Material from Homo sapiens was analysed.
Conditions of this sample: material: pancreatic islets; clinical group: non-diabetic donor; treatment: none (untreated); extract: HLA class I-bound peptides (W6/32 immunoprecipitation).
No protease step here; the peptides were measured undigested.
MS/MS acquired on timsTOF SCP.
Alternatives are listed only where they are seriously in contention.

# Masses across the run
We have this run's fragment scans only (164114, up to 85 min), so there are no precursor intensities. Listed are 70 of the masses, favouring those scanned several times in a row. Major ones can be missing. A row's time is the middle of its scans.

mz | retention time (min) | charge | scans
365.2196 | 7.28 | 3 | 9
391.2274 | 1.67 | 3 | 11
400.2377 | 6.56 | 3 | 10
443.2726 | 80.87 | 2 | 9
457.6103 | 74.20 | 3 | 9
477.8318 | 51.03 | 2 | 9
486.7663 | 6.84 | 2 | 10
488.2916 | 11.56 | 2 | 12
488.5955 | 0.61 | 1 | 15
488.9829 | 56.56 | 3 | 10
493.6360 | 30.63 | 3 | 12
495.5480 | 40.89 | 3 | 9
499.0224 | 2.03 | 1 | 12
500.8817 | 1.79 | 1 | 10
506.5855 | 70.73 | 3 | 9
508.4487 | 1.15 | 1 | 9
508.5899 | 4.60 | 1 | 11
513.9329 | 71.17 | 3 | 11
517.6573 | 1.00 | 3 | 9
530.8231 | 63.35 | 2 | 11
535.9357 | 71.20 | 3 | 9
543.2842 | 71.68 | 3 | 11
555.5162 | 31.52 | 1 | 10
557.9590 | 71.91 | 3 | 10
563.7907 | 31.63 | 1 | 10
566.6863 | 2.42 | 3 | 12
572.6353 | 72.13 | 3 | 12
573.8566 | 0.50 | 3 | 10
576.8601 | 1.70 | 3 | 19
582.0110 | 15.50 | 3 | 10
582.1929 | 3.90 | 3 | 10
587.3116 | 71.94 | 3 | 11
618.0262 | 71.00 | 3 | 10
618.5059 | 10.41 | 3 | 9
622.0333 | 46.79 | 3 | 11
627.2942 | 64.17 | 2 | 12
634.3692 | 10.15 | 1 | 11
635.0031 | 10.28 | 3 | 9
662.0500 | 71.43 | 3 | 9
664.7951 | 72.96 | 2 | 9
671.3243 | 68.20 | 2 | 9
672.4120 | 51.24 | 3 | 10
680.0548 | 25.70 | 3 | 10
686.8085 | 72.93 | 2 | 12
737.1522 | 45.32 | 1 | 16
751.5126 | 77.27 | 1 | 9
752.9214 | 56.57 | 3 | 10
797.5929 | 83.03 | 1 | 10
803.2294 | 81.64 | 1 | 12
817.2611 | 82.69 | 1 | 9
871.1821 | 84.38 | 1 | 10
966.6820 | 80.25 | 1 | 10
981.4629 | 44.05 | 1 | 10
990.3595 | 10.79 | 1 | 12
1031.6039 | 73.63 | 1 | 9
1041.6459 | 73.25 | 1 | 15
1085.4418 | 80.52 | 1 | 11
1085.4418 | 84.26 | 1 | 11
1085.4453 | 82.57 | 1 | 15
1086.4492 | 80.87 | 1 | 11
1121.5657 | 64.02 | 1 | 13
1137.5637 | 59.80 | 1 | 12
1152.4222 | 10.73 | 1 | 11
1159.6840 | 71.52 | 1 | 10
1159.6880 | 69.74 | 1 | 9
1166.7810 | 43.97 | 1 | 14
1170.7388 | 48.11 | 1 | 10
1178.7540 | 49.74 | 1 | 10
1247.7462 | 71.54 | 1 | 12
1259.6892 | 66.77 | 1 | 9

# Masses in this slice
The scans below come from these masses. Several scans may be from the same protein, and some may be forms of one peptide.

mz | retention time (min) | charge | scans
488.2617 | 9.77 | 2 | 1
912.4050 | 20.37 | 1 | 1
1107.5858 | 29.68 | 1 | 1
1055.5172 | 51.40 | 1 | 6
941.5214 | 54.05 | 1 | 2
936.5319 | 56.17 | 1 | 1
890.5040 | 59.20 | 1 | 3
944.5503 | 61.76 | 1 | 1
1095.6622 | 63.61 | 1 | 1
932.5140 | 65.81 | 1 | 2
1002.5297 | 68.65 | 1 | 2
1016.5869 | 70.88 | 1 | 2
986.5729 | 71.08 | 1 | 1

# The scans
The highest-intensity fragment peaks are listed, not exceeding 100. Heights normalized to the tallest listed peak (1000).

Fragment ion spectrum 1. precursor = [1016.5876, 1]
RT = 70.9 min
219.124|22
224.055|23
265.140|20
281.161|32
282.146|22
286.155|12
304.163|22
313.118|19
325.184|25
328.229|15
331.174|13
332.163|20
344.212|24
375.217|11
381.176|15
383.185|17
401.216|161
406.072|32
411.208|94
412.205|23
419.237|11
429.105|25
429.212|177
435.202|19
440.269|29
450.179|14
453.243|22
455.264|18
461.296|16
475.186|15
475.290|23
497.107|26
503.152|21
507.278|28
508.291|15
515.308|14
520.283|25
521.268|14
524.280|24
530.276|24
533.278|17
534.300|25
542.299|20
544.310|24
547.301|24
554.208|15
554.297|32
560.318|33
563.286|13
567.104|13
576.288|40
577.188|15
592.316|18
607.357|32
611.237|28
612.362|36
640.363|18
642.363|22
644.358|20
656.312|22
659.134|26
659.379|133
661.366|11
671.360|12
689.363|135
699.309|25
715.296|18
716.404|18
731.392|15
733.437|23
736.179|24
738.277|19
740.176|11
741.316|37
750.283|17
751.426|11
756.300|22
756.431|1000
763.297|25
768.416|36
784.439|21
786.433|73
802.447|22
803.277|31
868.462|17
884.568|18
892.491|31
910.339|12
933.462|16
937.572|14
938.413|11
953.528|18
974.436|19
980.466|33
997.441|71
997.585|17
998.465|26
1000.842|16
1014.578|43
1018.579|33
Peaks accounted for: 328.23 (y3 +PIV) | 475.29 (y4 +F) | 659.38 (y6 +PS) | 756.43 (y7 +P) | 455.26 (b4) | 542.30 (b5 +S) | 689.36 (b6 +F) | 786.43 (b7 +P) | 544.31 (y5-H2O) | 524.28 (b5-H2O) | 671.36 (b6-H2O) | 768.42 (b7-H2O) | 661.37 (a6) | 282.15 (int(PPS)) | 332.16 (int(PSF)) | 429.21 (int(PPSF))
Assignment: FLPPSFPIV (confidence 99%)
Source protein: Aminopeptidase RNPEPL1 (RNPEPL1, Q9HAU8)

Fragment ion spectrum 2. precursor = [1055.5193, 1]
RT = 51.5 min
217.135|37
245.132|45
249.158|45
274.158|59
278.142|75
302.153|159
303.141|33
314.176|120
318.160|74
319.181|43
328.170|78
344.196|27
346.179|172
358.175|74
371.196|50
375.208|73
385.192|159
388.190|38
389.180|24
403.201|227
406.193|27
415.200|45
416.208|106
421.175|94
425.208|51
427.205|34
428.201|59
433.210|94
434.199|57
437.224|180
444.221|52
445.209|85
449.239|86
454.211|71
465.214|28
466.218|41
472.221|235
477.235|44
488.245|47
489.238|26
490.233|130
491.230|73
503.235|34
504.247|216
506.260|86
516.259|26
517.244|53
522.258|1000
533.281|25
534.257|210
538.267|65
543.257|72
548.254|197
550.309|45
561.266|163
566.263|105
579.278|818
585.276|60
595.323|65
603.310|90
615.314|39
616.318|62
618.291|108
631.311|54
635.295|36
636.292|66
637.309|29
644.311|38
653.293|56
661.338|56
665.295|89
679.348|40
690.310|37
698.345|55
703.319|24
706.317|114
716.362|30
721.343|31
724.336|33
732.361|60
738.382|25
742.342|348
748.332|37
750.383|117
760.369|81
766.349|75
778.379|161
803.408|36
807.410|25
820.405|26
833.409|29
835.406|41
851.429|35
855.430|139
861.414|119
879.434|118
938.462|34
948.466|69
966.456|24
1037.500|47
Peaks accounted for: 425.21 (y4) | 522.26 (y5 +P) | 579.28 (y6 +G) | 742.34 (y7 +Y) | 855.43 (y8 +L) | 314.18 (b3 +AEL) | 477.24 (b4 +Y) | 534.26 (b5 +G) | 631.31 (b6 +P) | 778.38 (b7 +F) | 879.43 (b8 +T) | 966.46 (b9 +S) | 504.25 (y5-H2O) | 561.27 (y6-H2O) | 724.34 (y7-H2O) | 760.37 (b7-H2O) | 861.41 (b8-H2O) | 449.24 (a4) | 506.26 (a5) | 603.31 (a6) | 750.38 (a7) | 851.43 (a8) | 938.46 (a9) | 1037.50 (prec-H2O) | 217.14 (int(PF-CO)) | 245.13 (int(PF)) | 302.15 (int(GPF)) | 328.17 (int(PFT-H2O)) | 346.18 (int(PFT)) | 388.19 (int(ELY-H2O)) | 403.20 (int(GPFT)) | 406.19 (int(ELY)) | 433.21 (int(PFTS)) | 465.21 (int(YGPF))
Assignment: AELYGPFTSA (confidence 99%)
Source protein: CD2 antigen cytoplasmic tail-binding protein 2 (CD2BP2, O95400)

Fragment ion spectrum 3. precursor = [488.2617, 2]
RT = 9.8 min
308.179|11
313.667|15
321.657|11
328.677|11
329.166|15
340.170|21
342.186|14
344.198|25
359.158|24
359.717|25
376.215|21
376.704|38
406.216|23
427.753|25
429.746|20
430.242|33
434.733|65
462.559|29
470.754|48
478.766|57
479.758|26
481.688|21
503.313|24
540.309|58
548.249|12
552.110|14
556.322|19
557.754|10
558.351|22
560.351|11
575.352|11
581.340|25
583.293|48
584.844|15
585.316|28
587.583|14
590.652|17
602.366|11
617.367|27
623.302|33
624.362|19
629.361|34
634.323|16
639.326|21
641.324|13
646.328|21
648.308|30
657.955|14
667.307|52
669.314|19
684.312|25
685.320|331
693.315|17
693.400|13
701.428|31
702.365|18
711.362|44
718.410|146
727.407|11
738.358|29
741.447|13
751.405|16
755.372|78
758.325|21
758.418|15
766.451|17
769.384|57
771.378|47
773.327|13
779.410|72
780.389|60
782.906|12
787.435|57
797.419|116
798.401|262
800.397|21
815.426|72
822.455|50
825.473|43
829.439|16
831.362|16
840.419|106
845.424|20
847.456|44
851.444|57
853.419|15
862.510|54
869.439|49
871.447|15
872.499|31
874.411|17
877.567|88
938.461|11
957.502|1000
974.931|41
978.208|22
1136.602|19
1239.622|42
Peaks accounted for: 503.31 (y5) | 617.37 (y6 +N) | 718.41 (y7 +T) | 359.72 (y7²⁺) | 847.46 (y8 +E) | 359.16 (b3 +QET) | 702.37 (b6 +NKT) | 815.43 (b7 +I) | 829.44 (y8-H2O) | 583.29 (b5-H2O) | 685.32 (b6-NH3) | 797.42 (b7-H2O) | 798.40 (b7-NH3) | 869.44 (b8-NH3) | 434.73 (b8-H2O²⁺) | 787.44 (a7) | 479.76 (prec-NH3²⁺) | 344.20 (int(TNK))
Assignment: QETNKTIAA (confidence 99%)
Source protein: t-SNARE domain-containing protein 1 (TSNARE1, Q96NA8)

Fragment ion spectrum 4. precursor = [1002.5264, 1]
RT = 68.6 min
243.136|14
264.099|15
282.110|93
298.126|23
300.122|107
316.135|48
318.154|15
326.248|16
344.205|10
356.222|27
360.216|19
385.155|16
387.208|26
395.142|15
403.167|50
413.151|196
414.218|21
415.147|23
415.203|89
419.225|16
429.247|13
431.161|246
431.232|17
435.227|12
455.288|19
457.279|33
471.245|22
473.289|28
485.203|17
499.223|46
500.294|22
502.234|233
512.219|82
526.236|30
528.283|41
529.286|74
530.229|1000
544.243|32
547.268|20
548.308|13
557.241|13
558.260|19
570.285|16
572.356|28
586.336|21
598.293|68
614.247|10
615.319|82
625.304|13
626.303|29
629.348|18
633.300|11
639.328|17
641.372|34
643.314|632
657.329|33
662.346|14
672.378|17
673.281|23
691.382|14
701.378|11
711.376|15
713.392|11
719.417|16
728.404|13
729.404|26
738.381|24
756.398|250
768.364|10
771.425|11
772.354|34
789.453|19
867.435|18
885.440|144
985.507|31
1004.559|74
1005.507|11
Peaks accounted for: 360.22 (y3 +LEV) | 300.12 (b3 +DPS) | 431.16 (b4 +M) | 530.23 (b5 +V) | 643.31 (b6 +I) | 756.40 (b7 +L) | 885.44 (b8 +E) | 455.29 (y4-H2O) | 413.15 (b4-H2O) | 512.22 (b5-H2O) | 625.30 (b6-H2O) | 738.38 (b7-H2O) | 867.44 (b8-H2O) | 403.17 (a4) | 502.23 (a5) | 615.32 (a6) | 728.40 (a7) | 243.14 (int(LE)) | 298.13 (int(PSM-H2O)) | 316.14 (int(PSM)) | 318.15 (int(SMV)) | 326.25 (int(VIL)) | 344.21 (int(MVI)) | 356.22 (int(ILE)) | 415.20 (int(PSMV)) | 431.23 (int(SMVI)) | 457.28 (int(MVIL)) | 528.28 (int(PSMVI)) | 641.37 (int(PSMVIL))
Assignment: DPSMVILEV (confidence 99%)
Source protein: Anaphase-promoting complex subunit 2 (ANAPC2, Q9UJX6)

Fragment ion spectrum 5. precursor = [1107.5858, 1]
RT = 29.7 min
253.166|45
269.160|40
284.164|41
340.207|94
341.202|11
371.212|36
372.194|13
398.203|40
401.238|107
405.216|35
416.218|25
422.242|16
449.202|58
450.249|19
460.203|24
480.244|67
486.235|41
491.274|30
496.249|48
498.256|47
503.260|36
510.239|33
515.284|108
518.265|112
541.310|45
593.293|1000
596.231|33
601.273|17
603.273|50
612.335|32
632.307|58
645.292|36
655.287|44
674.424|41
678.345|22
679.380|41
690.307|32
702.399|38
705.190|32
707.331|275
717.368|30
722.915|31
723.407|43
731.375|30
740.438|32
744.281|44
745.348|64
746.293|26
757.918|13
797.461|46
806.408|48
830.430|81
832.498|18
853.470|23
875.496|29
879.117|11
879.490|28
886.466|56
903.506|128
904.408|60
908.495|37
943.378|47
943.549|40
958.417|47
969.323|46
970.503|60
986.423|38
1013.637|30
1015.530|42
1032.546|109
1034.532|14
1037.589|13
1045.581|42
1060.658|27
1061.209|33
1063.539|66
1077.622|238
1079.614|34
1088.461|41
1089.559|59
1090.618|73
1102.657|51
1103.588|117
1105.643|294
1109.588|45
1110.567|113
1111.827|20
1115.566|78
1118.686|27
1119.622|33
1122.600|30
Peaks accounted for: 496.25 (y4) | 593.29 (y5 +P) | 707.33 (y6 +N) | 806.41 (y7 +V) | 401.24 (b4) | 515.28 (b5 +N) | 612.34 (b6 +P) | 740.44 (b7 +K) | 903.51 (b8 +Y) | 1032.55 (b9 +E) | 690.31 (y6-NH3) | 498.26 (b5-NH3) | 723.41 (b7-NH3) | 886.47 (b8-NH3) | 1015.53 (b9-NH3) | 875.50 (a8) | 1089.56 (prec-H2O) | 503.26 (int(NPKY)) | 518.27 (int(PKYE))
Assignment: TTVVNPKYEG (confidence 99%)
Source protein: Integrin beta-1 (ITGB1, P05556)

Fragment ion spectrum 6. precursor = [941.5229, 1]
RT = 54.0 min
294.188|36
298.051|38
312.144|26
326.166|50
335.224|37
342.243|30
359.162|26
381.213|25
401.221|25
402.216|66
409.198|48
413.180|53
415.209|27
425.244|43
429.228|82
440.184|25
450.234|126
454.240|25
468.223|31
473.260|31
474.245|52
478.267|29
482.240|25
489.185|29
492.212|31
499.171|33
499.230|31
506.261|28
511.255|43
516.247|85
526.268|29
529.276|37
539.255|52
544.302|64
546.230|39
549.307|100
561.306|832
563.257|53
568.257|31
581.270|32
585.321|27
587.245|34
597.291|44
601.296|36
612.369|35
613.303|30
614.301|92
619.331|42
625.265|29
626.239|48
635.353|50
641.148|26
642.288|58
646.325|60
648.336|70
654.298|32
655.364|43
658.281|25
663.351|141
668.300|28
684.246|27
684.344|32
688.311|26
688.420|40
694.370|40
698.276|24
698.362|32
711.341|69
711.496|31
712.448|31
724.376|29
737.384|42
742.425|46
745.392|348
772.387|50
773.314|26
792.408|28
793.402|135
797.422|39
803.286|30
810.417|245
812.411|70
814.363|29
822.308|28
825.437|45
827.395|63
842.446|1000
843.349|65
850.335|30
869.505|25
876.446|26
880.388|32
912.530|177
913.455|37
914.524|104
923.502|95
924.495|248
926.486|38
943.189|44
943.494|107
Peaks accounted for: 561.31 (y5) | 648.34 (y6 +S) | 745.39 (y7 +P) | 842.45 (y8 +P) | 294.19 (b3 +VPP) | 381.21 (b4 +S) | 478.27 (b5 +P) | 549.31 (b6 +A) | 663.35 (b7 +N) | 810.42 (b8 +F) | 646.33 (b7-NH3) | 792.41 (b8-H2O) | 793.40 (b8-NH3) | 635.35 (a7) | 923.50 (prec-H2O) | 924.50 (prec-NH3) | 450.23 (int(PPSPA)) | 614.30 (int(PSPANF))
Assignment: VPPSPANFI (confidence 99%)
Source protein: Glutathione hydrolase 1 proenzyme (GGT1, P19440) (or a close relative)

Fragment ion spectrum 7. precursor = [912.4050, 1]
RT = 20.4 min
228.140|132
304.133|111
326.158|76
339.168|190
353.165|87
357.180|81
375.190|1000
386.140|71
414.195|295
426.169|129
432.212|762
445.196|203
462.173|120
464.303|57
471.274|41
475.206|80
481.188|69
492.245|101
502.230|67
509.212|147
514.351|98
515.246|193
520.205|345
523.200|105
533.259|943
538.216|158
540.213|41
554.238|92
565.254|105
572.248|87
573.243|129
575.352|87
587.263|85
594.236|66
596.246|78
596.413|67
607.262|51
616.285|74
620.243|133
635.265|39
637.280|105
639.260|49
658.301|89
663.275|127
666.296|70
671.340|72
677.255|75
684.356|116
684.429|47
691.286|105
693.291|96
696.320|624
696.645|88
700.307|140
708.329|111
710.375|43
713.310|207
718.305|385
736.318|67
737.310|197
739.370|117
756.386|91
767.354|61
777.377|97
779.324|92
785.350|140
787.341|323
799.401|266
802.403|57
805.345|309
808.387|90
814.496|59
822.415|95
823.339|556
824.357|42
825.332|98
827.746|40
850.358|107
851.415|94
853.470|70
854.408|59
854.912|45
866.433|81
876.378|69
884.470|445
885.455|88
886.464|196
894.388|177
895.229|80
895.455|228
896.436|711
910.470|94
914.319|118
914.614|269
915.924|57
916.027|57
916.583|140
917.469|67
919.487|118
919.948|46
Peaks accounted for: 375.19 (y4) | 432.21 (y5 +G) | 533.26 (y6 +T) | 696.32 (y7 +Y) | 481.19 (b4) | 538.22 (b5 +G) | 635.27 (b6 +P) | 736.32 (b7 +T) | 823.34 (b8 +S) | 357.18 (y4-H2O) | 414.20 (y5-H2O) | 515.25 (y6-H2O) | 520.21 (b5-H2O) | 718.31 (b7-H2O) | 805.35 (b8-H2O) | 708.33 (a7) | 894.39 (prec-H2O)
Assignment: SEYTGPTSA (confidence 99%)
Source protein: E3 ubiquitin-protein ligase RNF169 (RNF169, Q8NCN4)

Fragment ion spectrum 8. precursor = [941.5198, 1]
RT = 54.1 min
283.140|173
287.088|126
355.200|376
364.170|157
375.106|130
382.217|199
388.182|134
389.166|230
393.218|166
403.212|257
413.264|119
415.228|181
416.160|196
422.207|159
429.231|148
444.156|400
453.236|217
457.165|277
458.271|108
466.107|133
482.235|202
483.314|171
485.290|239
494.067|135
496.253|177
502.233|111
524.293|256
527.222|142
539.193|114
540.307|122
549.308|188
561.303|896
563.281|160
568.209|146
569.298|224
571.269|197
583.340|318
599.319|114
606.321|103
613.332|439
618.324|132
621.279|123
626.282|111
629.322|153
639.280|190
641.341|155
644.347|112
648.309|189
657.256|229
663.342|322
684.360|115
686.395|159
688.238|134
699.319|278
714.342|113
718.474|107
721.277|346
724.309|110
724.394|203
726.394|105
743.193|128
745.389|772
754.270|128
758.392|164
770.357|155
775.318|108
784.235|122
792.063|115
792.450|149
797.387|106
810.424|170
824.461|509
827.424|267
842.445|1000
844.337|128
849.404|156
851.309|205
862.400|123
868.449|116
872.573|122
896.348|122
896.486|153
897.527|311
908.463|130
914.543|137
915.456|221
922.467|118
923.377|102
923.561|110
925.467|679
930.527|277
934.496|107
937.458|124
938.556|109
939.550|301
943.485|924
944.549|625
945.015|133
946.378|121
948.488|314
Same precursor as scan 6 and at about the same time. Shared peaks include scan 6's b6, b7, b8, y5, y7 and y8.
Peaks accounted for: 393.22 (y3 +NFI) | 561.30 (y5 +PA) | 745.39 (y7 +PS) | 842.45 (y8 +P) | 549.31 (b6) | 663.34 (b7 +N) | 810.42 (b8 +F) | 824.46 (y8-H2O)
Assignment: VPPSPANFI (confidence 99%)
Source protein: Glutathione hydrolase 1 proenzyme (GGT1, P19440) (or a close relative)

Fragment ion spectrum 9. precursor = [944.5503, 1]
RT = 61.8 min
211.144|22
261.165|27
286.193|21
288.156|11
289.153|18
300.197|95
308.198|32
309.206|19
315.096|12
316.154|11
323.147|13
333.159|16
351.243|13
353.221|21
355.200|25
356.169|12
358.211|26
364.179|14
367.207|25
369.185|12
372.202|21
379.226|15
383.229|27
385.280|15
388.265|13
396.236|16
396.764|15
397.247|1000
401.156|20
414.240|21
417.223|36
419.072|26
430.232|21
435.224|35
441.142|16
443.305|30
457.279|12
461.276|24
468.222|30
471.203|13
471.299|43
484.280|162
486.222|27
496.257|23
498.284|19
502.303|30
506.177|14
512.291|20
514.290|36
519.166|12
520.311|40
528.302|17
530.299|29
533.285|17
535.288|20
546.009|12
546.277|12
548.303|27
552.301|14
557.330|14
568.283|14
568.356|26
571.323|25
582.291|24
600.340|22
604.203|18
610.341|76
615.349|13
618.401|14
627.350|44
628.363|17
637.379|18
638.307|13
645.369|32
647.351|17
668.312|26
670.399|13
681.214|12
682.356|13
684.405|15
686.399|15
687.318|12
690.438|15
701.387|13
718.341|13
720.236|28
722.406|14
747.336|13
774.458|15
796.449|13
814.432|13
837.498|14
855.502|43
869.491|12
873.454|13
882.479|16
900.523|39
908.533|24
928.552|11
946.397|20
Peaks accounted for: 300.20 (y3 +PLA) | 397.25 (y4 +P) | 484.28 (y5 +S) | 571.32 (y6 +S) | 684.41 (y7 +L) | 261.17 (b2 +FL) | 461.28 (b4 +LS) | 548.30 (b5 +S) | 645.37 (b6 +P) | 855.50 (b8 +PL) | 530.30 (b5-H2O) | 627.35 (b6-H2O) | 837.50 (b8-H2O) | 520.31 (a5) | 211.14 (int(PL)) | 288.16 (int(LSS)) | 308.20 (int(PPL)) | 369.19 (int(SSPP)) | 628.36 (b6-H2O M+1)
Assignment: FLLSSPPLA (confidence 99%)
Source protein: Homeobox protein Nkx-6.1 (NKX6-1, P78426)

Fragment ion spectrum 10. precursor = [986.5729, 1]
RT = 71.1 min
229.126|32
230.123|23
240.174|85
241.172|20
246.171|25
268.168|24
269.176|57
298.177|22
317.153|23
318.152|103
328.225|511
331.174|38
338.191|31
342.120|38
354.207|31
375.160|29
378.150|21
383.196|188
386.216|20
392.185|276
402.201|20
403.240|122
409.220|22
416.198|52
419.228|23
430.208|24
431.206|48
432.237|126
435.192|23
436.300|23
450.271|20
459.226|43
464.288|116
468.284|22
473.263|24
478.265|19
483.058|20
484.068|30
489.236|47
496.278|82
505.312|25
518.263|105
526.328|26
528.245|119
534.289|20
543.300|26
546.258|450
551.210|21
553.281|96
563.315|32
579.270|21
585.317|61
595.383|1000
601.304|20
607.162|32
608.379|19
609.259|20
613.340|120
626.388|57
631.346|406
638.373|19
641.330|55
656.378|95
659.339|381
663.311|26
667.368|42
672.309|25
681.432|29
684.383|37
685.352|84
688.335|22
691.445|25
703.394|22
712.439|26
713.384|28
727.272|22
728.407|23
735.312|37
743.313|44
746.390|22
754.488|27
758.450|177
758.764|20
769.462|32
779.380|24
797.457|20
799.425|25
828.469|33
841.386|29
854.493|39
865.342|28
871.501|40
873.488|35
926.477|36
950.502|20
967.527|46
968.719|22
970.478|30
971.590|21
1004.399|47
Peaks accounted for: 328.23 (y3 +PVI) | 595.38 (y6 +PGI) | 758.45 (y7 +Y) | 392.19 (b3 +DLY) | 489.24 (b4 +P) | 546.26 (b5 +G) | 659.34 (b6 +I) | 528.25 (b5-H2O) | 641.33 (b6-H2O) | 518.26 (a5) | 631.35 (a6) | 268.17 (int(PGI)) | 464.29 (int(PGIPV))
Assignment: DLYPGIPVI (confidence 99%)
Source protein: 2',5'-phosphodiesterase 12 (PDE12, Q6L8Q7)

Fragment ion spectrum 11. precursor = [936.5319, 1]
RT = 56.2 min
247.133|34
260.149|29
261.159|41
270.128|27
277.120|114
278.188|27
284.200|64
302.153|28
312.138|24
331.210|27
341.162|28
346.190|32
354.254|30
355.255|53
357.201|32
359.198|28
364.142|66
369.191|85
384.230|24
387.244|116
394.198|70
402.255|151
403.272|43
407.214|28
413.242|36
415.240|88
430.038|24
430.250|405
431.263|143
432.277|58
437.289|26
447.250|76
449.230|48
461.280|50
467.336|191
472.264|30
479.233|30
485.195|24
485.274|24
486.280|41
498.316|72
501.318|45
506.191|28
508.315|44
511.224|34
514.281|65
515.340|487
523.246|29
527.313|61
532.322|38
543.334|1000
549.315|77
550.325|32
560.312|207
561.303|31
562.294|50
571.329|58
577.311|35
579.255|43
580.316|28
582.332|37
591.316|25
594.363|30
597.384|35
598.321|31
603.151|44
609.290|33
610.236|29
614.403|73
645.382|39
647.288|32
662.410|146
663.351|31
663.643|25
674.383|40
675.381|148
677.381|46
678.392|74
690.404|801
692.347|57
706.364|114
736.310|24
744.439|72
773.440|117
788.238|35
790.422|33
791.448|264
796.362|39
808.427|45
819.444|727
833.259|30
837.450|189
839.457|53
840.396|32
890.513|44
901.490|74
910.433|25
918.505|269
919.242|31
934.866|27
Peaks accounted for: 247.13 (y2 +EV) | 394.20 (y3 +F) | 677.38 (y6 +GLI) | 808.43 (y7 +M) | 430.25 (b4) | 543.33 (b5 +I) | 690.40 (b6 +F) | 819.44 (b7 +E) | 790.42 (y7-H2O) | 402.26 (a4) | 515.34 (a5) | 662.41 (a6) | 791.45 (a7) | 918.51 (prec-H2O) | 284.20 (int(GLI)) | 302.15 (int(MGL)) | 415.24 (int(MGLI)) | 431.26 (int(GLIF))
Assignment: KMGLIFEV (confidence 98%)
Source protein: Transmembrane emp24 domain-containing protein 2 (TMED2, Q15363)

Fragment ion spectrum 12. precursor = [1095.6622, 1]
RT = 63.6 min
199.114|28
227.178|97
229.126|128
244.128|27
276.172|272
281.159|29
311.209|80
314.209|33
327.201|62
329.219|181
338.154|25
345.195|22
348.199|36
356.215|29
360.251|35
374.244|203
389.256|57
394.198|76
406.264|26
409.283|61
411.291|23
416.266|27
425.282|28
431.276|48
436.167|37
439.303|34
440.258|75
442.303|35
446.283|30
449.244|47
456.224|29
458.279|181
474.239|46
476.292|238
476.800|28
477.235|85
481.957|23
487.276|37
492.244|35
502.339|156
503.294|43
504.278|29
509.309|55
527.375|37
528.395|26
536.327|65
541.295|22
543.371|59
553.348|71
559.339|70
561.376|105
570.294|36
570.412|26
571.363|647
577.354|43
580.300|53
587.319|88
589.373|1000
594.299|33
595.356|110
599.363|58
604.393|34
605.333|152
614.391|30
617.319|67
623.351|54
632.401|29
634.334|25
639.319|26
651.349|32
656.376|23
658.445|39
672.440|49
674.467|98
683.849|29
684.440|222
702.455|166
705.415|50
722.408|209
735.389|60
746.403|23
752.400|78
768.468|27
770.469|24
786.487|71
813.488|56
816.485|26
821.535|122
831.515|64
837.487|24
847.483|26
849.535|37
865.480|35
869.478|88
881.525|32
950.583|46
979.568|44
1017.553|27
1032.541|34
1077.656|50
Peaks accounted for: 394.20 (y3 +FEV) | 722.41 (y6 +KSI) | 869.48 (y7 +F) | 227.18 (b2 +IL) | 374.24 (b3 +F) | 502.34 (b4 +K) | 589.37 (b5 +S) | 702.46 (b6 +I) | 571.36 (b5-H2O) | 684.44 (b6-H2O) | 831.52 (b7-H2O) | 561.38 (a5) | 674.47 (a6) | 311.21 (int(KSI-H2O)) | 329.22 (int(KSI)) | 389.26 (int(LFK)) | 476.29 (int(LFKS)) | 477.24 (int(SIFE))
Assignment: ILFKSIFEV (confidence 99%)
Source protein: Gap junction alpha-1 protein (GJA1, P17302)

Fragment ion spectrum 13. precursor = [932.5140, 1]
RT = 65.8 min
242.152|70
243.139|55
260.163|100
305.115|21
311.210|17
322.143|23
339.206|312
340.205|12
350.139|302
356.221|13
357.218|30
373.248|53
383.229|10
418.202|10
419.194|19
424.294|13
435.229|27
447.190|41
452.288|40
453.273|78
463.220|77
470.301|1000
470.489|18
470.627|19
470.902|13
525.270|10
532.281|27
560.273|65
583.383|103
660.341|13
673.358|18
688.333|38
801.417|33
Peaks accounted for: 260.16 (y2 +QI) | 373.25 (y3 +L) | 470.30 (y4 +P) | 583.38 (y5 +I) | 350.14 (b3 +DAY) | 463.22 (b4 +I) | 560.27 (b5 +P) | 673.36 (b6 +L) | 801.42 (b7 +Q) | 242.15 (y2-H2O) | 452.29 (y4-H2O) | 453.27 (y4-NH3) | 322.14 (a3) | 435.23 (a4) | 532.28 (a5) | 339.21 (int(PLQ)) | 340.21 (int(PLQ) M+1)
Assignment: DAYIPLQI (confidence 95%)
Source protein: PIH1 domain-containing protein 1 (PIH1D1, Q9NWS0)

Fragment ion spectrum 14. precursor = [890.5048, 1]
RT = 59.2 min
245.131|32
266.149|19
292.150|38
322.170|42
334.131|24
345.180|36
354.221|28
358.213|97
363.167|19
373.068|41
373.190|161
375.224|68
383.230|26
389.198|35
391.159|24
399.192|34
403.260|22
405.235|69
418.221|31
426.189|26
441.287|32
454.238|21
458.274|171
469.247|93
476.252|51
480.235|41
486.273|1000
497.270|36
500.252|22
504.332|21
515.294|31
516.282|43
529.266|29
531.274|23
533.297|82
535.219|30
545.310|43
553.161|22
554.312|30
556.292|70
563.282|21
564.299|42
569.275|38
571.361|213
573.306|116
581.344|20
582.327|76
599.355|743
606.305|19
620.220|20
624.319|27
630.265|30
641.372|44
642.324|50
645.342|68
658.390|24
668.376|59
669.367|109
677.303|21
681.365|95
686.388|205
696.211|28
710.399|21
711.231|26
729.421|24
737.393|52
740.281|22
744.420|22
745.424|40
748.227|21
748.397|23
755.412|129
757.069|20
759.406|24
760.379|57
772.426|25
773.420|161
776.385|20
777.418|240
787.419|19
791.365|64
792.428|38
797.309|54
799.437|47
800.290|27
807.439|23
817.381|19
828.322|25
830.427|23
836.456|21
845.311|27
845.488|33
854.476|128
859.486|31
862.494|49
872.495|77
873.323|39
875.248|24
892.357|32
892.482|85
Peaks accounted for: 292.15 (y3 +SSV) | 405.24 (y4 +L) | 533.30 (y5 +Q) | 777.42 (y7 +PF) | 358.21 (b3 +LPF) | 486.27 (b4 +Q) | 599.36 (b5 +L) | 686.39 (b6 +S) | 773.42 (b7 +S) | 759.41 (y7-H2O) | 469.25 (b4-NH3) | 581.34 (b5-H2O) | 582.33 (b5-NH3) | 668.38 (b6-H2O) | 669.37 (b6-NH3) | 755.41 (b7-H2O) | 458.27 (a4) | 571.36 (a5) | 658.39 (a6) | 745.42 (a7) | 872.50 (prec-H2O) | 245.13 (int(PF)) | 373.19 (int(PFQ)) | 476.25 (int(FQLS)) | 573.31 (int(PFQLS))
Assignment: LPFQLSSV (confidence 99%)
Source protein: ATPase MORC2 (MORC2, Q9Y6X9)

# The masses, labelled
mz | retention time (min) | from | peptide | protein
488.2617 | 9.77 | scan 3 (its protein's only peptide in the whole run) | QETNKTIAA | TSNARE1 (rests on one peptide)
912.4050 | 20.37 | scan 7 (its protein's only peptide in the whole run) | SEYTGPTSA | RNF169 (rests on one peptide)
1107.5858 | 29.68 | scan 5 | TTVVNPKYEG | ITGB1
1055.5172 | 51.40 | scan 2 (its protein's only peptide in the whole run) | AELYGPFTSA | CD2BP2 (rests on one peptide)
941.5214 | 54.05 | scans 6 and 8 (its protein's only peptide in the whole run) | VPPSPANFI | GGT1 (or a close relative) (rests on one peptide)
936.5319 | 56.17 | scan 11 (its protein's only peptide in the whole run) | KMGLIFEV | TMED2 (rests on one peptide)
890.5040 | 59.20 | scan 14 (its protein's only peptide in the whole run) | LPFQLSSV | MORC2 (rests on one peptide)
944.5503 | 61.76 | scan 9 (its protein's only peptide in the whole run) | FLLSSPPLA | NKX6-1 (rests on one peptide)
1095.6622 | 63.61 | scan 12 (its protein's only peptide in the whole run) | ILFKSIFEV | GJA1 (rests on one peptide)
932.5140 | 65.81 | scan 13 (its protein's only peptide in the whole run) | DAYIPLQI | PIH1D1 (rests on one peptide)
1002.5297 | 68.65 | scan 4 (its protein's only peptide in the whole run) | DPSMVILEV | ANAPC2 (rests on one peptide)
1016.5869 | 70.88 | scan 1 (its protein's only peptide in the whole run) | FLPPSFPIV | RNPEPL1 (rests on one peptide)
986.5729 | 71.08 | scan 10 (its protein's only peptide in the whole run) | DLYPGIPVI | PDE12 (rests on one peptide)